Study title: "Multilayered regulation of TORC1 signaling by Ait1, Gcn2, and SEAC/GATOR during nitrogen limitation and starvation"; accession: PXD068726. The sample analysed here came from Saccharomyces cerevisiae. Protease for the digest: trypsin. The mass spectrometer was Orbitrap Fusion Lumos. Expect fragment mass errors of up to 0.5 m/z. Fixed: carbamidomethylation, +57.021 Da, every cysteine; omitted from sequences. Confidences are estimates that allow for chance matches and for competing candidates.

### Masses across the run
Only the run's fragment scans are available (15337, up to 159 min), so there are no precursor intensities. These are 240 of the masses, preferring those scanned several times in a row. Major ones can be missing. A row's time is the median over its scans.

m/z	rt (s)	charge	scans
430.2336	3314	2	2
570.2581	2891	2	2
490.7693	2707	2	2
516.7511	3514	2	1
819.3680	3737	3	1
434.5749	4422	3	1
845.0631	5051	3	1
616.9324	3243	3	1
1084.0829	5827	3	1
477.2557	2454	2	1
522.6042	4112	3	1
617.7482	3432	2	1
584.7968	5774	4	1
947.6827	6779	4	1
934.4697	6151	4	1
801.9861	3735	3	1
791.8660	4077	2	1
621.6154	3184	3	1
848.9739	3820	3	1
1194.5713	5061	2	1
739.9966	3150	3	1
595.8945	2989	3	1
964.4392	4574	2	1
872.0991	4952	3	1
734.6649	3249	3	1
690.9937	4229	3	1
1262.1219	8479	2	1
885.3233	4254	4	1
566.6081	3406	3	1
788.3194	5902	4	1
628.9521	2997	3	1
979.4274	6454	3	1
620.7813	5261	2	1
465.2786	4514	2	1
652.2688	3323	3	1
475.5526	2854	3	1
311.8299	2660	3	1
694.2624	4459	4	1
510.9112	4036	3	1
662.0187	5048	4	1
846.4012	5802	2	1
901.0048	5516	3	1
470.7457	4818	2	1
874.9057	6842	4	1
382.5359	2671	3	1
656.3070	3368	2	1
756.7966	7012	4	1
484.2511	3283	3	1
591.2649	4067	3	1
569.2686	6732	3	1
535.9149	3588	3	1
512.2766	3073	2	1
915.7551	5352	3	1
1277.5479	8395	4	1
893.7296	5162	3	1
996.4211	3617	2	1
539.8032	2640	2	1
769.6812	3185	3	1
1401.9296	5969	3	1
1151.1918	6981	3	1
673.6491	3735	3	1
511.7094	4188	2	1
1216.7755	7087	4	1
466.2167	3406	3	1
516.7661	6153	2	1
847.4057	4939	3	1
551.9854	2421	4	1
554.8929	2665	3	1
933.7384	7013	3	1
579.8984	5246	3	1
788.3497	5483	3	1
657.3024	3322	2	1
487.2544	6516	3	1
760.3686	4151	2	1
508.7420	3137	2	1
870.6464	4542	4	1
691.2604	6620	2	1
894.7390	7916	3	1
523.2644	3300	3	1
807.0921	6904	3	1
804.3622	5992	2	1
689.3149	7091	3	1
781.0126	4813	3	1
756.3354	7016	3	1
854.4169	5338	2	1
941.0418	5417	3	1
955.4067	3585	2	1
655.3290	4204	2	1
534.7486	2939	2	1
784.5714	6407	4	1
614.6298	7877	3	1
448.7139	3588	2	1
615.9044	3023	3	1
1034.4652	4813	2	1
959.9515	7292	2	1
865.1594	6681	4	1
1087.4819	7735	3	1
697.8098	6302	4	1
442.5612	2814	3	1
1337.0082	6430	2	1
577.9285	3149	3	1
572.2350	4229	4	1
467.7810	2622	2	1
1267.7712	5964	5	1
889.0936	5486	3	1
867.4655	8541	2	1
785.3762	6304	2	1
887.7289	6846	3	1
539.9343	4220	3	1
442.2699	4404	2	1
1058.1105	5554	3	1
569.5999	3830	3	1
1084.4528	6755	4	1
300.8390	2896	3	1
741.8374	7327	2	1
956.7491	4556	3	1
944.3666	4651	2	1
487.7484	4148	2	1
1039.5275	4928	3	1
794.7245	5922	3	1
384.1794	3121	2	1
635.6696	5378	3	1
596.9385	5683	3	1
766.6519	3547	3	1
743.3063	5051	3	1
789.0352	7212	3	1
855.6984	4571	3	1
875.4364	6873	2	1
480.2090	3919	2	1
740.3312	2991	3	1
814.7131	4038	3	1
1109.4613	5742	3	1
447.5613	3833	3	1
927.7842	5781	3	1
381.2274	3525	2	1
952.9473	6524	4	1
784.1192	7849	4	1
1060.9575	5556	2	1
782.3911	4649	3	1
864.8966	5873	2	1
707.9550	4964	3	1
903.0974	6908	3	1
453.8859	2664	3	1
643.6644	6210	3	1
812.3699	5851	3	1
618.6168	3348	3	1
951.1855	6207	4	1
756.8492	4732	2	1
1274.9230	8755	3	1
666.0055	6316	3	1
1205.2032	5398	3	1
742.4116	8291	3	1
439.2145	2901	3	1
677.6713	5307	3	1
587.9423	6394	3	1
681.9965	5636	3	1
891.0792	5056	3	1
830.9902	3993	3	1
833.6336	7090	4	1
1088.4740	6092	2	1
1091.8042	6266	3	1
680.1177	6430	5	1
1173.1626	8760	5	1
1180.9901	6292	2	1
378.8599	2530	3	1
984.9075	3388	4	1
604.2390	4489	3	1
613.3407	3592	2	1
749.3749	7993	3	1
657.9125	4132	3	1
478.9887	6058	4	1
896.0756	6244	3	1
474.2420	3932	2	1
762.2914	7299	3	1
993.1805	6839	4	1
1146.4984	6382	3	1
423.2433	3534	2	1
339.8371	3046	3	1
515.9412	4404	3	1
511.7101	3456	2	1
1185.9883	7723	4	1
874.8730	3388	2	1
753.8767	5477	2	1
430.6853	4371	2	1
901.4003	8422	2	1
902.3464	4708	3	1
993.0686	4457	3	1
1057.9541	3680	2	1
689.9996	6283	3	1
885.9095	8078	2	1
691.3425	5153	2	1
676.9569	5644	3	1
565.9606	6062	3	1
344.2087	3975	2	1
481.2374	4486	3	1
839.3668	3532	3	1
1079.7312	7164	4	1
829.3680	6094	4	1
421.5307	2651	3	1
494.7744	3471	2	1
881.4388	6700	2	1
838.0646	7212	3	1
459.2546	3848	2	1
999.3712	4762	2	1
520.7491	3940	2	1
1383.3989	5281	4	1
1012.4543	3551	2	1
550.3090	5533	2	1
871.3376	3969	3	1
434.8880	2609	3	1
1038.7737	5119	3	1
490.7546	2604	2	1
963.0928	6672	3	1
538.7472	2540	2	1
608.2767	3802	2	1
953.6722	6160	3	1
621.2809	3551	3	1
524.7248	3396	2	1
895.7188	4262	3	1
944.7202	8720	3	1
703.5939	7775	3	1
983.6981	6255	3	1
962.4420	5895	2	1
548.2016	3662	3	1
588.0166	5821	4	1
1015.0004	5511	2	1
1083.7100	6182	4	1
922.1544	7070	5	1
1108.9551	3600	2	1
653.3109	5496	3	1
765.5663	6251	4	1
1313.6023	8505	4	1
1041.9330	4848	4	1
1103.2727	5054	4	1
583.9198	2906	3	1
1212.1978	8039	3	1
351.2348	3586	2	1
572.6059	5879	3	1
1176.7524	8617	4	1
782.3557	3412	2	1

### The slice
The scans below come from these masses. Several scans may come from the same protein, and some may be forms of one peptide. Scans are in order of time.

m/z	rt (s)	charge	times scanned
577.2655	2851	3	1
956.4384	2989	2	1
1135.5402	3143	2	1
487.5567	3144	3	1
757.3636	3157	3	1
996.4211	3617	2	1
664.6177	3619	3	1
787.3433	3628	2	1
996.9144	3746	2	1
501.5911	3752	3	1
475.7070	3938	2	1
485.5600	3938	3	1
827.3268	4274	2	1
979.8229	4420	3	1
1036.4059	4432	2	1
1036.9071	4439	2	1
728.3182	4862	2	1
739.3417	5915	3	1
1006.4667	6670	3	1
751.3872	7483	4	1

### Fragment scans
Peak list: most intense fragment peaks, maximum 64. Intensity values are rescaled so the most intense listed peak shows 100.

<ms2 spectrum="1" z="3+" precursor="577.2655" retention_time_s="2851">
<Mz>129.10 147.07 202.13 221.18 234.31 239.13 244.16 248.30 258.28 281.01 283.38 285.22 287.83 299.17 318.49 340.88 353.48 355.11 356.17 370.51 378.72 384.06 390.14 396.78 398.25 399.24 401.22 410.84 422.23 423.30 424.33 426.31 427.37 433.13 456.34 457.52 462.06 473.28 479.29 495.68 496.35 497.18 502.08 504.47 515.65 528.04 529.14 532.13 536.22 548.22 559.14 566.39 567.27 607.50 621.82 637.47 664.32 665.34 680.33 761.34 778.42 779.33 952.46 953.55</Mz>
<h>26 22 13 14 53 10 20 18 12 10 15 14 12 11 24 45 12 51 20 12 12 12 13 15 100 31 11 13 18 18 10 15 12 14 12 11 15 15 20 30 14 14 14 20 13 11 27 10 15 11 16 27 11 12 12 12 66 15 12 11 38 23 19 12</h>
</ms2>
Top hit: RSAT[+79.9663]PANSSNGANFQK (probable); or RS[+79.9663]ATPANSSNGANFQK (outside chance)
Positional isomers that this scan does not fully resolve.
Peak annotations (best match):
a1+ or y1-H2O+ 129.10
y1+ 147.07
b2+ 244.16
b5-H3PO4++ 248.30
b7-H3PO4++ 340.88
b4-H3PO4+ 398.25
b4-H3PO4+ isotope 399.24
y3+ 422.23
y8++ or b8++ 433.13
y4+ 536.22
b6-H3PO4+ 566.39
b6-H3PO4+ isotope 567.27
y6+ or b6+ 664.32
b7-H3PO4+ 680.33
b7-NH3+ or y7-NH3+ 761.34
y7+ 778.42
y7+ isotope 779.33
y9+ or b9+ 952.46

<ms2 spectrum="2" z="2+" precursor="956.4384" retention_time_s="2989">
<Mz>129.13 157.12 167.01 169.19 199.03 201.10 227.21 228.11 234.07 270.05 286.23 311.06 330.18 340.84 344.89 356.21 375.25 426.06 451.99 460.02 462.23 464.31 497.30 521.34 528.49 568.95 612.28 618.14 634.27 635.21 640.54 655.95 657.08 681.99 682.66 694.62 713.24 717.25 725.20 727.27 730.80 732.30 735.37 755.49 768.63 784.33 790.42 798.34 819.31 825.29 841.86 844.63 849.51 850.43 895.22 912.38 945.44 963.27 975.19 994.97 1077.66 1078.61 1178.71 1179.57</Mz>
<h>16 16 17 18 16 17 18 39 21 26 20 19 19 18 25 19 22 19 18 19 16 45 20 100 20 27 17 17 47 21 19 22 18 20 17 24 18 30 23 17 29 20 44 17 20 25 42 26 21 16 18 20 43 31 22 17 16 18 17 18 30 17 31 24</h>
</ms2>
Top hit: SSAESSNATNNNTLGTESK (secure)
Peak annotations:
y1-H2O+ 129.13
b2-H2O+ 157.12
b3-H2O+ 228.11
y2+ 234.07
b4+ 375.25
b5+ 462.23
y4+ 464.31
y5+ 521.34
y6+ 634.27
y6+ isotope 635.21
y13++ 682.66
b8-NH3+ 717.25
y7+ 735.37
y8+ 849.51
y10+ 1077.66
y10+ isotope 1078.61
y11+ 1178.71
y11+ isotope 1179.57

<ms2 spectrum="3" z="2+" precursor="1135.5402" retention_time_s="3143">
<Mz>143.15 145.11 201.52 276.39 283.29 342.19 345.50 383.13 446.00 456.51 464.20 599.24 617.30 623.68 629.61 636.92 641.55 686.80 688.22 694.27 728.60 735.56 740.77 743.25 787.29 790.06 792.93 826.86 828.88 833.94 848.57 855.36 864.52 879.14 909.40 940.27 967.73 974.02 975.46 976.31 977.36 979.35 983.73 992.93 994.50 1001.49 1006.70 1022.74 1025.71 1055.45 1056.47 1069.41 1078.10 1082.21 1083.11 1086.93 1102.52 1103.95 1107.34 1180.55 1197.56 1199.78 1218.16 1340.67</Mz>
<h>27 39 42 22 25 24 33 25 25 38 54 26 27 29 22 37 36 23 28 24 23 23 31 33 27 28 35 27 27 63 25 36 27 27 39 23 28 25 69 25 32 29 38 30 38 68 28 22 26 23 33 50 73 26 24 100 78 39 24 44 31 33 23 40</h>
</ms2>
Top hit: AVDNDTAGS[+79.9663]AGKKPLATESTEK (favoured); or AVDNDT[+79.9663]AGSAGKKPLATESTEK (outside chance)
Positional isomers that this scan does not fully resolve.
Peak annotations (best match):
a2+ 143.15
b4-NH3+ 383.13
y4+ 464.20
b6-NH3+ 599.24
y6+ 694.27
b18-H3PO4++ 855.36
y9+ 975.46
y9+ isotope 976.31
y19++ 992.93
y20-H3PO4++ 1001.49
b12-H3PO4+ 1069.41
parent-H3PO4++ 1086.93
b13-H3PO4+ 1197.56

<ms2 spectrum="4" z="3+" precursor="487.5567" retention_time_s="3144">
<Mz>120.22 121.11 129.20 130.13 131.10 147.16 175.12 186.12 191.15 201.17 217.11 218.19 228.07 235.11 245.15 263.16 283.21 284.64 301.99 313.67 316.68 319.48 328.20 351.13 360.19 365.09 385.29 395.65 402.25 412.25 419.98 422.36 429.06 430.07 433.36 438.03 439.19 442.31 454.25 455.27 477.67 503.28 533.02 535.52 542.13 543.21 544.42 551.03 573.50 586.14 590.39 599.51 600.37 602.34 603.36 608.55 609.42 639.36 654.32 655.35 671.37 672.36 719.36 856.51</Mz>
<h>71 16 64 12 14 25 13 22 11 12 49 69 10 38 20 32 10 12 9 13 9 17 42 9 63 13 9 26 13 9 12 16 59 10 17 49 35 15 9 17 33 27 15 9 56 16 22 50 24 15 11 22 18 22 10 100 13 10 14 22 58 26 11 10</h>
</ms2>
Top hit: FDEDGKS[+79.9663]IRDAK (secure)
Peak annotations:
Imm-F 120.22
y1-H2O+ 129.20
y1+ 147.16
y2-NH3+ 201.17
y2+ 218.19
a2+ 235.11
b2-H2O+ or y4++ 245.15
b2+ 263.16
y6++ 385.29
y8-H3PO4++ 429.06
b8-H3PO4++ 438.03
parent-H3PO4+++ 455.27
y8++ or b8-H2O++ 477.67
y9++ 535.52
y10-H3PO4++ 551.03
b10-H3PO4++ 573.50
y5+ 602.34
y5+ isotope 603.36
y11-H3PO4++ or b11-H3PO4++ 608.55
y8-H3PO4+ 856.51

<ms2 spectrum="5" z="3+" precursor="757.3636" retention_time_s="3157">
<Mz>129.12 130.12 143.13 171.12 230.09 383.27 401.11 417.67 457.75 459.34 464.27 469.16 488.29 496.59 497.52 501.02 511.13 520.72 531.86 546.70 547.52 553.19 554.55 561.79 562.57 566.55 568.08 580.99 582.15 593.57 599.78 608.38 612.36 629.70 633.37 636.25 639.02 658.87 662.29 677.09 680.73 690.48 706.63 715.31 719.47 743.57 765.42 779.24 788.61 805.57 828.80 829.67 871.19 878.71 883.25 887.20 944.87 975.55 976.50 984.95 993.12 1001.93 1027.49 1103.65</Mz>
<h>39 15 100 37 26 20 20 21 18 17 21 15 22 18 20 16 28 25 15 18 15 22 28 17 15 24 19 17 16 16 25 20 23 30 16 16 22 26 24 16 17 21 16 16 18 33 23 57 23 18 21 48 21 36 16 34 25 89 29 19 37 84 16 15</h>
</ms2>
Top hit: AVDNDTAGS[+79.9663]AGKKPLATESTEK (probable); or AVDNDT[+79.9663]AGSAGKKPLATESTEK (outside chance)
Positional isomers that this scan does not fully resolve.
Peak annotations (best match):
y1-H2O+ 129.12
a2+ 143.13
b2+ 171.12
b4-NH3+ or y7++ 383.27
y4+ 464.27
y9++ 488.29
y13++ 680.73
y15-H3PO4++ 743.57
y7+ 765.42
y16-H3PO4++ 779.24
y17-H3PO4++ 829.67
y17++ or y8+ 878.71
y18-H3PO4++ 887.20
y9+ 975.55
y9+ isotope 976.50
y19++ 993.12
y10+ 1103.65

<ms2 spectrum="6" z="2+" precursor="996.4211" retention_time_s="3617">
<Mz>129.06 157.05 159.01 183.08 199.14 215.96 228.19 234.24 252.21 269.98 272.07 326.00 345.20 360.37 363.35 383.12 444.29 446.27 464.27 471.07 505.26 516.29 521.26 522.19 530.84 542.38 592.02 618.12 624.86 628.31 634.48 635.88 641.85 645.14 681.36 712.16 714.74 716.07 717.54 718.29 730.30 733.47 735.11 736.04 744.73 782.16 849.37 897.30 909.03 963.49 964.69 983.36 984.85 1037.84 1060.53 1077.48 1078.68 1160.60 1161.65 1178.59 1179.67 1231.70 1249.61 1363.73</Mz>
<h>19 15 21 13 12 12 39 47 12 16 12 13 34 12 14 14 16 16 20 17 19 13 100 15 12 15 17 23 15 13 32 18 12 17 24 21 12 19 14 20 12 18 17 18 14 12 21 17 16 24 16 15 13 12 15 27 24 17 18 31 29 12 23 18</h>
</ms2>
Top hit: SSAES[+79.9663]SNATNNNTLGTESK (uncertain); or SSAESS[+79.9663]NATNNNTLGTESK (outside chance); or SS[+79.9663]AESSNATNNNTLGTESK (outside chance); or S[+79.9663]SAESSNATNNNTLGTESK (outside chance)
Positional isomers that this scan does not fully resolve.
Peak annotations (best match):
y1-H2O+ 129.06
b2-H2O+ 157.05
b3-H2O+ 228.19
y2+ 234.24
y3-H2O+ 345.20
y3+ 363.35
b5-H3PO4+ 444.29
y4-H2O+ 446.27
y4+ 464.27
y5+ 521.26
y5+ isotope 522.19
y6+ 634.48
y8+ 849.37
b9-H2O+ 897.30
y9+ 963.49
y9+ isotope 964.69
y10-NH3+ 1060.53
y10+ 1077.48
y11-H2O+ 1160.60
y11+ 1178.59
y12+ 1249.61
y13+ 1363.73

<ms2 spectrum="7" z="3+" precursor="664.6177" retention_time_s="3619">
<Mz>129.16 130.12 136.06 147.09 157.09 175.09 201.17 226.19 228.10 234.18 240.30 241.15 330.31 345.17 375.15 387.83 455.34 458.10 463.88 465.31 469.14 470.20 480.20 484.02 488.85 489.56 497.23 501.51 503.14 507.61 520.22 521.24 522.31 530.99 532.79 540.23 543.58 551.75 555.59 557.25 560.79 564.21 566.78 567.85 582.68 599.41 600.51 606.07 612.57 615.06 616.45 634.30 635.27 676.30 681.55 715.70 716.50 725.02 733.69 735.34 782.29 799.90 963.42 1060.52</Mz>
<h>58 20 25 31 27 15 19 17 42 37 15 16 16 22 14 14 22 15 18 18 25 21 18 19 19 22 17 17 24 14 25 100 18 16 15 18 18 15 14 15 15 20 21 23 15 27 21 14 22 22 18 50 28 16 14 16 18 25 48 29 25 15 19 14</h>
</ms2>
Top hit: SSAES[+79.9663]SNATNNNTLGTESK (uncertain); or SSAESS[+79.9663]NATNNNTLGTESK (uncertain); or SSAESSNAT[+79.9663]NNNTLGTESK (outside chance)
Positional isomers that this scan does not fully resolve.
Peak annotations (best match):
y1-H2O+ 129.16
y1+ 147.09
b2-H2O+ 157.09
b2+ 175.09
b3-H2O+ 228.10
y2+ 234.18
y3-H2O+ 345.17
b4+ 375.15
b9++ 458.10
y5+ 521.24
y5+ isotope 522.31
y6+ 634.30
b15-H3PO4++ 715.70
y7+ 735.34
y9+ 963.42
y10-NH3+ 1060.52

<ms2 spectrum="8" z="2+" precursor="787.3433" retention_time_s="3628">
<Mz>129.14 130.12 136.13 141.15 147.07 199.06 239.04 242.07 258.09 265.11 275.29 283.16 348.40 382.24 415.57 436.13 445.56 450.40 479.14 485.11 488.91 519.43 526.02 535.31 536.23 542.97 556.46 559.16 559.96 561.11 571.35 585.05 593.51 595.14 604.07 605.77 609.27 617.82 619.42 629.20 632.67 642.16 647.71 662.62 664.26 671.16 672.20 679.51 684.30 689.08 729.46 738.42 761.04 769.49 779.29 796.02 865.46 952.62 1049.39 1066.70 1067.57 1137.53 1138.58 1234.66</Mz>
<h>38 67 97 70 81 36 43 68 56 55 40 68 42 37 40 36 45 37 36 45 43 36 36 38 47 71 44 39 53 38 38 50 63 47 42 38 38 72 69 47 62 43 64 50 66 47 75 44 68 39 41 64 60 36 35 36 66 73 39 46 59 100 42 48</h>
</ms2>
Top hit: S[+79.9663]ATPANSSNGANFQK (favoured); or SAT[+79.9663]PANSSNGANFQK (outside chance)
Positional isomers that this scan does not fully resolve.
Peak annotations (best match):
y1-H2O+ 129.14
b2-H3PO4+ 141.15
y1+ 147.07
b2+ 239.04
b3-H3PO4+ 242.07
y2+ 275.29
y4+ 536.23
y12++ 617.82
y6+ 664.26
parent-H3PO4++ 738.42
y8+ 865.46
y9+ 952.62
y11+ 1137.53
y11+ isotope 1138.58
y12+ 1234.66

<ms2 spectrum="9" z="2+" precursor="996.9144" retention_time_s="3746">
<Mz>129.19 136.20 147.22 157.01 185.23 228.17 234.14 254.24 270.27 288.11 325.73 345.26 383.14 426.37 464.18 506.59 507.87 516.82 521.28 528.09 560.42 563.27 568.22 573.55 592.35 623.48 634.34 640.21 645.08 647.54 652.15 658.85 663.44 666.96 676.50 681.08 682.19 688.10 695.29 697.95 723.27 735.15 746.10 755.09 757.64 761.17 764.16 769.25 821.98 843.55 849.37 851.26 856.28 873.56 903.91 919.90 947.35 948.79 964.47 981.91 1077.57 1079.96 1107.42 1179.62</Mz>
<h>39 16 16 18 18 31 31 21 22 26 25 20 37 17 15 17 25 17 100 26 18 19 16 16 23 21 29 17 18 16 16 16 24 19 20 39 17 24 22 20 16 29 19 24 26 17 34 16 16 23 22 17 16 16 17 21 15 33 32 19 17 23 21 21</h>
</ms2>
Relative to scan 2, this peptide measures about 80.95 Da heavier. Recurring here: scan 2's y2+, y4+, y5+, y6+ and y8+.
Top hit: S[+79.9663]SAESSNATNN[+0.9840]NTLGTESK (favoured); or S[+79.9663]SAESSNATNNN[+0.9840]TLGTESK (outside chance); or S[+79.9663]SAESSNATN[+0.9840]NNTLGTESK (outside chance); or S[+79.9663]SAESSN[+0.9840]ATNNNTLGTESK (outside chance)
Peak annotations (best match):
y1-H2O+ 129.19
y1+ 147.22
b2-H3PO4+ 157.01
b3-H3PO4+ 228.17
y2+ 234.14
y4+ 464.18
y5+ 521.28
y6+ 634.34
y8+ 849.37
y9+ 964.47
y11+ 1179.62

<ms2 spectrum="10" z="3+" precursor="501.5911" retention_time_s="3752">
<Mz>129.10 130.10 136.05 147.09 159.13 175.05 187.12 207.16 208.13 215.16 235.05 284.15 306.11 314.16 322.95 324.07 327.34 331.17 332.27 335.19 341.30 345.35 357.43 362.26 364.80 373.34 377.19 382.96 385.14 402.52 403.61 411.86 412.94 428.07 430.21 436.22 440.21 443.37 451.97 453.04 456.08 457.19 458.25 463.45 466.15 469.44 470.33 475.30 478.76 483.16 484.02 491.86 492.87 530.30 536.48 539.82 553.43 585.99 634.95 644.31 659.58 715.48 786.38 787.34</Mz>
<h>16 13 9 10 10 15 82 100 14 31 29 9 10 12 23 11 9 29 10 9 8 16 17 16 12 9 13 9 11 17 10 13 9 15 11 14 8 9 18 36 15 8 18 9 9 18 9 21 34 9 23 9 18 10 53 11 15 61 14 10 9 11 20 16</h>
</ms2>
Top hit: DTRPQTDDVLNTK (secure)
Peak annotations:
y1-H2O+ 129.10
y1+ 147.09
b3++ 187.12
y3+ 362.26
y8++ 453.04
y4+ 475.30

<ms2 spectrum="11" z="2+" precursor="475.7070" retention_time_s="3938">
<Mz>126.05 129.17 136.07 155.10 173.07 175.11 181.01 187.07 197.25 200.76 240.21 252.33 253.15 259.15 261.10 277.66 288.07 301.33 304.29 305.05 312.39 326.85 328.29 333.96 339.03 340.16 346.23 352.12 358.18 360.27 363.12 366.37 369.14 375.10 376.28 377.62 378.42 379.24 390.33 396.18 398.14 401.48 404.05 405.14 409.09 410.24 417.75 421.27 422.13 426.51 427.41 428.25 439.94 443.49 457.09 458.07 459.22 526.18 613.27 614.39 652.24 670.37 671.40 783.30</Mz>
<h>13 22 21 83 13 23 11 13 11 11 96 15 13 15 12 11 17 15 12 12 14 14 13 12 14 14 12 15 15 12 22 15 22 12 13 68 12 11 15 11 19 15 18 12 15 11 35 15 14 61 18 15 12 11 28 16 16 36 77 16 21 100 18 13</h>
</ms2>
Top hit: S[+79.9663]LGSYSTR (secure)
Peak annotations:
Imm-Y 136.07
y1+ 175.11
b3-H3PO4+ 240.21
y2-NH3+ 259.15
y3+ 363.12
parent-H3PO4++ 426.51
y4+ 526.18
y5+ 613.27
y5+ isotope 614.39
y6+ 670.37
y6+ isotope 671.40
y7+ 783.30

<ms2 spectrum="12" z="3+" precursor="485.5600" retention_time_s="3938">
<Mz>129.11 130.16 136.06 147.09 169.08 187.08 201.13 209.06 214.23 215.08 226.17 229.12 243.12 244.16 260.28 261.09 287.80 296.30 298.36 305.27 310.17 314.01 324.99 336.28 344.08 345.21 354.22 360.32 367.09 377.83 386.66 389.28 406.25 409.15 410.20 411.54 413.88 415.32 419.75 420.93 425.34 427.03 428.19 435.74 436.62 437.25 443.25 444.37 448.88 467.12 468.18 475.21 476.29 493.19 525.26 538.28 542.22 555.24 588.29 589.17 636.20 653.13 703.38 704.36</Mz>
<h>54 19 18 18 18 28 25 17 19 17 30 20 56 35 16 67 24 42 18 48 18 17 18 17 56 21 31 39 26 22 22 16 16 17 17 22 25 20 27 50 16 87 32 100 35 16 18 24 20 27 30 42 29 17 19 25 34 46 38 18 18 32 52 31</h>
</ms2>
Top hit: KNS[+79.9663]DQVDLDVNK (secure)
Peak annotations:
y1-H2O+ 129.11
y1+ 147.09
b4-H3PO4++ 214.23
b2+ 243.12
y2+ 261.09
y3+ 360.32
b3+ 410.20
y4+ 475.21
b5-H3PO4+ 555.24
y5+ 588.29
y5+ isotope 589.17
b5-NH3+ 636.20
b5+ 653.13
y6+ 703.38
y6+ isotope 704.36

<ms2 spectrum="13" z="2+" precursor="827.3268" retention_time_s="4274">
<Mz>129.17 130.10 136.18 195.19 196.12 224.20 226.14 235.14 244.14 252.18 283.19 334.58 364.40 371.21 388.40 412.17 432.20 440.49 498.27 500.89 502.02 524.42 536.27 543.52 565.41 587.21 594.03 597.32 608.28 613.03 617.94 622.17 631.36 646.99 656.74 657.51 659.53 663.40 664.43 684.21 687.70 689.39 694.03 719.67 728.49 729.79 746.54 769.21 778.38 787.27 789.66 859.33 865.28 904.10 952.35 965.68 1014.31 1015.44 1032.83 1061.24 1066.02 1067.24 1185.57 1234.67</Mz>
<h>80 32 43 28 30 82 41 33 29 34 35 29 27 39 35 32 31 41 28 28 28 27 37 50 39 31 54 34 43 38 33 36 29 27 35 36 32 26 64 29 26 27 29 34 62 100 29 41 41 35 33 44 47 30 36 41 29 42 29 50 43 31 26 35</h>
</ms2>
Top hit: S[+79.9663]AT[+79.9663]PANSSNGANFQK (secure)
Peak annotations:
y1-H2O+ 129.17
y4+ 536.27
y12++ 617.94
y6+ 664.43
b6-H2O+ 684.21
y8+ 865.28
y9+ 952.35
y12+ 1234.67

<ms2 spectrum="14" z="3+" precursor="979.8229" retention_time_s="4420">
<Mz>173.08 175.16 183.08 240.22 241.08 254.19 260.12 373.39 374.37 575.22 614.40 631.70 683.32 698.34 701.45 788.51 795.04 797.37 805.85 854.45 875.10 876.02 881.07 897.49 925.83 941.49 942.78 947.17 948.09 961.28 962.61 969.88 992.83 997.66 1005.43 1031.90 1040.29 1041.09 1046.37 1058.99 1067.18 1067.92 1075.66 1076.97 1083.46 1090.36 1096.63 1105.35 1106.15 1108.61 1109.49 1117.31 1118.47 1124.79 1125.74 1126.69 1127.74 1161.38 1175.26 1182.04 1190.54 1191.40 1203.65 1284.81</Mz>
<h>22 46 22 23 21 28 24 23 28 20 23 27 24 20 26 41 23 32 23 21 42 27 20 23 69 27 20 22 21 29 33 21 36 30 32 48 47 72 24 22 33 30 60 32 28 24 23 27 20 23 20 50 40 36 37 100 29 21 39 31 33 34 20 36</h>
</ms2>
Top hit: LSATSQTAASATPGVAQSREGT[+79.9663]PLENRR picked at isotope +1 (uncertain); or LSATSQTAASATPGVAQS[+79.9663]REGTPLENRR picked at isotope +1 (uncertain)
Positional isomers that this scan does not fully resolve.
Peak annotations (best match):
a2+ 173.08
y1+ 175.16
b2-H2O+ 183.08
b3-H2O+ 254.19
b4+ 373.39
y13++ 797.37
y16-H3PO4++ or y15++ 875.10
parent-H3PO4+++ 947.17
y18-H3PO4++ 961.28
y20-H3PO4++ 1040.29
y21-H3PO4++ 1075.66
b22++ 1076.97
b12+ 1090.36
y21++ 1124.79
b23++ 1125.74
y22++ 1175.26
b24++ 1182.04

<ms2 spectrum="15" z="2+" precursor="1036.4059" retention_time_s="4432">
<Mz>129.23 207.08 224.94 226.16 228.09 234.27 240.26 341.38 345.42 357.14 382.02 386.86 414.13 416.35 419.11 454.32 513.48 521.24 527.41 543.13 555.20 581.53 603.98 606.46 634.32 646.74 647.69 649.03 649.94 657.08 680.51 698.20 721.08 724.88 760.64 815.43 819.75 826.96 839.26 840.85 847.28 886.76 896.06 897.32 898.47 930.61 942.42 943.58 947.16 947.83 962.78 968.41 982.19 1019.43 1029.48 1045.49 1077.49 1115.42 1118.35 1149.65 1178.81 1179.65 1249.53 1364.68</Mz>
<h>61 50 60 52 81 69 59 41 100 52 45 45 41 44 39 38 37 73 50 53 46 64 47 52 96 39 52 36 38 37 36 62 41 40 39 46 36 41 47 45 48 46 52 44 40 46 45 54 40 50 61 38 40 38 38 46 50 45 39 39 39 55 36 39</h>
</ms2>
Top hit: S[+79.9663]SAES[+79.9663]SNATNNNTLGTESK (outside chance); or SSAES[+79.9663]S[+79.9663]NATNNNTLGTESK (outside chance); or SS[+79.9663]AES[+79.9663]SNATNNNTLGTESK (outside chance); or S[+79.9663]SAESS[+79.9663]NATNNNTLGTESK (outside chance)
Positional isomers that this scan does not fully resolve.
Peak annotations (best match):
b3-H3PO4+ 228.09
y2+ 234.27
b4-H3PO4+ 357.14
y5+ 521.24
y6+ 634.32
b9-H3PO4+ 897.32
y10+ 1077.49
y12+ 1249.53

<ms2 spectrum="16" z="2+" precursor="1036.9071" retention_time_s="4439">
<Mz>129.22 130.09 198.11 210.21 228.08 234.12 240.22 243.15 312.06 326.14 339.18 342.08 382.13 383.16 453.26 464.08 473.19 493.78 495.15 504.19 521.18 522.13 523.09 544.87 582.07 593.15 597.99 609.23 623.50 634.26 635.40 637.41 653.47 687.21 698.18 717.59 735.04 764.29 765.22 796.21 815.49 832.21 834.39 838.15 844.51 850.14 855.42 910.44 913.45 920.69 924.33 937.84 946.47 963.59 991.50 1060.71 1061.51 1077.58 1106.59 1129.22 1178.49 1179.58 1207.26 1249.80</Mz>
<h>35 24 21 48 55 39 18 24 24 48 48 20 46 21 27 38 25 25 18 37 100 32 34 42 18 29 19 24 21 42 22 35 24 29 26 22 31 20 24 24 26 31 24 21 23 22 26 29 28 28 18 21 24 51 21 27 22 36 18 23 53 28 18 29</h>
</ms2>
Top hit: SSAES[+79.9663]S[+79.9663]NATNNNTLGTESK picked at isotope +1 (uncertain); or SS[+79.9663]AES[+79.9663]SNATNNNTLGTESK picked at isotope +1 (outside chance); or S[+79.9663]SAES[+79.9663]SNATNNNTLGTESK picked at isotope +1 (outside chance); or SS[+79.9663]AESS[+79.9663]NATNNNTLGTESK picked at isotope +1 (outside chance)
Positional isomers that this scan does not fully resolve.
Peak annotations (best match):
b3-H2O+ 228.08
y2+ 234.12
y4+ 464.08
y5+ 521.18
y5+ isotope 522.13
y6+ 634.26
y6+ isotope 635.40
y7+ 735.04
b8-H3PO4+ 796.21
y9-NH3+ 946.47
y9+ 963.59
y10+ 1077.58
y11+ 1178.49
y11+ isotope 1179.58

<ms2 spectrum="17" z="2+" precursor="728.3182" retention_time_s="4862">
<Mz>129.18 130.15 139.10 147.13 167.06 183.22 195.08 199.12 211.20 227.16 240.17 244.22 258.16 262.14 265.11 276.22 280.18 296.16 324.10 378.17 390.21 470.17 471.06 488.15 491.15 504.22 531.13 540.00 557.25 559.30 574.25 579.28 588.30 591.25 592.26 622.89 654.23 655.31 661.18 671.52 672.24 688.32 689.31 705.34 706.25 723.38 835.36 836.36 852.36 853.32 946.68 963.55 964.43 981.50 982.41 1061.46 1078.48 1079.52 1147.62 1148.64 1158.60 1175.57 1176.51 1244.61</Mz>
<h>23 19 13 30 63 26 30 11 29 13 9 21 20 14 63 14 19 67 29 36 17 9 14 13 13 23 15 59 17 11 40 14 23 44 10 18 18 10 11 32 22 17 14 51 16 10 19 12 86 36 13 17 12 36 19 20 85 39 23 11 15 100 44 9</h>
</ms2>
Top hit: IPS[+79.9663]PEFNSNNEK (secure)
Peak annotations:
y1-H2O+ 129.18
y1+ 147.13
a2+ 183.22
b2+ 211.20
y2-H2O+ 258.16
y2+ 276.22
b3-H3PO4+ 280.18
b3+ 378.17
y3+ 390.21
y8++ 491.15
y4+ 504.22
y9++ 540.00
y10-H3PO4++ or y5-NH3+ 574.25
y5+ 591.25
y5+ isotope 592.26
y6-NH3+ 688.32
y6+ 705.34
y6+ isotope 706.25
y7-NH3+ 835.36
y7-NH3+ isotope 836.36
y7+ 852.36
y7+ isotope 853.32
y8+ 981.50
y8+ isotope 982.41
y9-NH3+ 1061.46
y9+ 1078.48
y9+ isotope 1079.52
y10-H3PO4+ 1147.62
y10-H3PO4+ isotope 1148.64
y11-H3PO4+ 1244.61

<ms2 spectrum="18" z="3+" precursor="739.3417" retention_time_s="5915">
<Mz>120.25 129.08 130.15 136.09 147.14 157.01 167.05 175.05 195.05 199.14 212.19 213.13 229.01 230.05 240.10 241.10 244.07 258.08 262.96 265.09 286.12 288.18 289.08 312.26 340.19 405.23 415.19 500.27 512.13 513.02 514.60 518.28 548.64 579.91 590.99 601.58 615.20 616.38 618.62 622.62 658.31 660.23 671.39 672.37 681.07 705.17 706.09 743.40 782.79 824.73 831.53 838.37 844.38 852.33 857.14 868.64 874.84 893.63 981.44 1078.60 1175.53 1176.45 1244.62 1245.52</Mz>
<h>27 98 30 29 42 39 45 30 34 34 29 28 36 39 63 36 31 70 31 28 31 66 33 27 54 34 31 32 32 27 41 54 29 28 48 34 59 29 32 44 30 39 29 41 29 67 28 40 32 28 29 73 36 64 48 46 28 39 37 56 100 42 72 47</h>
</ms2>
Relative to scan 17, the neutral mass is about 760.38 Da heavier. Recurring here: that scan's y1+, y6+, y7+, y8+ and y9+.
Top hit: QEVFEKIPS[+79.9663]PEFNSNNEK (secure)
Peak annotations:
Imm-F 120.25
y1-H2O+ 129.08
y1+ 147.14
a2+ 230.05
b2+ 258.08
b10++ 618.62
y6+ 705.17
y6+ isotope 706.09
b6-H2O+ or y13-H3PO4++ 743.40
y7+ 852.33
y14++ or b14++ 857.14
y8+ 981.44
y9+ 1078.60

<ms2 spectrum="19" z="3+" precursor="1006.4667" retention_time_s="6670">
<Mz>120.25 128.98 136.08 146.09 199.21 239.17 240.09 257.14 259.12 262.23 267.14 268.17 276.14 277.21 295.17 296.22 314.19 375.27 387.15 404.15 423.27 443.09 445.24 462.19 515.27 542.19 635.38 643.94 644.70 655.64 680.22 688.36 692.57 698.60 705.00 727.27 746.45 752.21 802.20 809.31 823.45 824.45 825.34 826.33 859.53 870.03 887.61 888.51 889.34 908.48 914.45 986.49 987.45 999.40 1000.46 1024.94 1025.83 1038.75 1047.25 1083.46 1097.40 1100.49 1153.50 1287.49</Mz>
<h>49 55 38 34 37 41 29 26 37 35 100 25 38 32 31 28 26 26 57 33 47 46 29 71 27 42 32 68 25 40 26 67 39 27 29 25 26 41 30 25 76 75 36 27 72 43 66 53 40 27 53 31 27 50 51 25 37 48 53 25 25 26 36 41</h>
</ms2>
Top hit: FFQQFEPSEEPTS[+79.9663]PTRQVNPESLDK (favoured); or FFQQFEPSEEPT[+79.9663]SPTRQVNPESLDK (outside chance)
Positional isomers that this scan does not fully resolve.
Peak annotations (best match):
Imm-F 120.25
y2+ 262.23
a2+ 267.14
b2+ 295.17
y3+ 375.27
b3+ 423.27
y4-NH3+ 445.24
y4+ 462.19
y9++ 515.27
b5-H2O+ 680.22
y6+ 688.36
y12++ 692.57
y13-H3PO4++ 727.27
y7+ 802.20
b6-H2O+ or b13-H2O++ 809.31
y21+++ 823.45
parent-H2O+++ 1000.46
y19-H3PO4++ or y18++ 1047.25

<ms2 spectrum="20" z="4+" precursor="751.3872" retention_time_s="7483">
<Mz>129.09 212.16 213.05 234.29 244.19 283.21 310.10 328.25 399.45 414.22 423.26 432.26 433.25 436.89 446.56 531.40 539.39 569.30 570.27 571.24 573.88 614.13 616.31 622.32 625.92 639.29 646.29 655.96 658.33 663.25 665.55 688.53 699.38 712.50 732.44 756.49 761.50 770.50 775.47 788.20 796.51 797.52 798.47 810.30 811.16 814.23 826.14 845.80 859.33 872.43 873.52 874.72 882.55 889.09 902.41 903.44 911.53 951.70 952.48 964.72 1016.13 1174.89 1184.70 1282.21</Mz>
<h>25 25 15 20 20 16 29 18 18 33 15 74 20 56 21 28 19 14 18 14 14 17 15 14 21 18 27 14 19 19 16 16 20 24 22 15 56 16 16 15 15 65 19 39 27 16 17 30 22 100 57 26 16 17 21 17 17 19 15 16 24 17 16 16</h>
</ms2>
Top hit: RNSLVKVPT[+79.9663]VGS[+79.9663]YGVAGATLPETIPTSK (favoured); or RNSLVKVPT[+79.9663]VGSY[+79.9663]GVAGATLPETIPTSK (outside chance); or RNSLVKVPTVGS[+79.9663]Y[+79.9663]GVAGATLPETIPTSK (outside chance)
Positional isomers that this scan does not fully resolve.
Peak annotations (best match):
a1+ or y1-H2O+ 129.09
y2+ 234.29
b7++ 399.45
y4-H2O+ 414.22
y4+ 432.26
y4+ isotope 433.25
y8++ 436.89
b5+ 570.27
b11++ or b17+++ 616.31
y6+ 646.29
b13-H3PO4++ 732.44
y7+ 775.47
b7+ 797.52
b7+ isotope 798.47
b14++ or b15-H3PO4++ 810.30
b15++ 859.33
y8+ 872.43
y8+ isotope 873.52
y25+++ 882.55
y19++ 964.72

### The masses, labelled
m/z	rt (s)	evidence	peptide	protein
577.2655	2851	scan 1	RSAT[+79.9663]PANSSNGANFQK (site uncertain)	GCS1
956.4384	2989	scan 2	SSAESSNATNNNTLGTESK	IST2
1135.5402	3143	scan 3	AVDNDTAGS[+79.9663]AGKKPLATESTEK (site uncertain)	IST2
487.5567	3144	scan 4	FDEDGKS[+79.9663]IRDAK	IST2
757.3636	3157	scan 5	AVDNDTAGS[+79.9663]AGKKPLATESTEK (site uncertain)	IST2
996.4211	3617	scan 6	SSAES[+79.9663]SNATNNNTLGTESK (site uncertain)	IST2
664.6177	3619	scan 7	SSAES[+79.9663]SNATNNNTLGTESK (site uncertain)	IST2
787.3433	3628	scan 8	S[+79.9663]ATPANSSNGANFQK (site uncertain)	GCS1
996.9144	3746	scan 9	S[+79.9663]SAESSNATNN[+0.9840]NTLGTESK (uncertain)	IST2
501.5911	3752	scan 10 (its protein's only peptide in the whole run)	DTRPQTDDVLNTK	DHH1 (rests on one peptide)
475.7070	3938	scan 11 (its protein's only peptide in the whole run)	S[+79.9663]LGSYSTR	ARK1 (rests on one peptide)
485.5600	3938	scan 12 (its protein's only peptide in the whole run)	KNS[+79.9663]DQVDLDVNK	MCH4 (rests on one peptide)
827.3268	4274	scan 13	S[+79.9663]AT[+79.9663]PANSSNGANFQK	GCS1
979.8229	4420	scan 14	LSATSQTAASATPGVAQSREGT[+79.9663]PLENRR picked at isotope +1 (site uncertain)	GCS1
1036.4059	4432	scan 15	S[+79.9663]SAES[+79.9663]SNATNNNTLGTESK (only a guess)	IST2, if the peptide is right
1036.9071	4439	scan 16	SSAES[+79.9663]S[+79.9663]NATNNNTLGTESK picked at isotope +1 (site uncertain)	IST2
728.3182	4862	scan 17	IPS[+79.9663]PEFNSNNEK	IST2
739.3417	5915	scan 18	QEVFEKIPS[+79.9663]PEFNSNNEK	IST2
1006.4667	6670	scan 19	FFQQFEPSEEPTS[+79.9663]PTRQVNPESLDK (site uncertain)	FIR1
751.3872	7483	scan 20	RNSLVKVPT[+79.9663]VGS[+79.9663]YGVAGATLPETIPTSK (site uncertain)	IST2

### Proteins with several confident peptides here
- Scans 1, 8, 13 and 14: 3 peptides of ADP-ribosylation factor GTPase-activating protein GCS1 (GCS1, P35197). These scans cover residues 140-182 of its 352 residues.
- Scans 2, 3, 4, 5, 6, 7, 9, 16, 17, 18 and 20: 6 peptides of Increased sodium tolerance protein 2 (IST2, P38250). These scans cover residues 613-630, 696-745 and 751-781 of its 946 residues. Scan 15 may belong here too.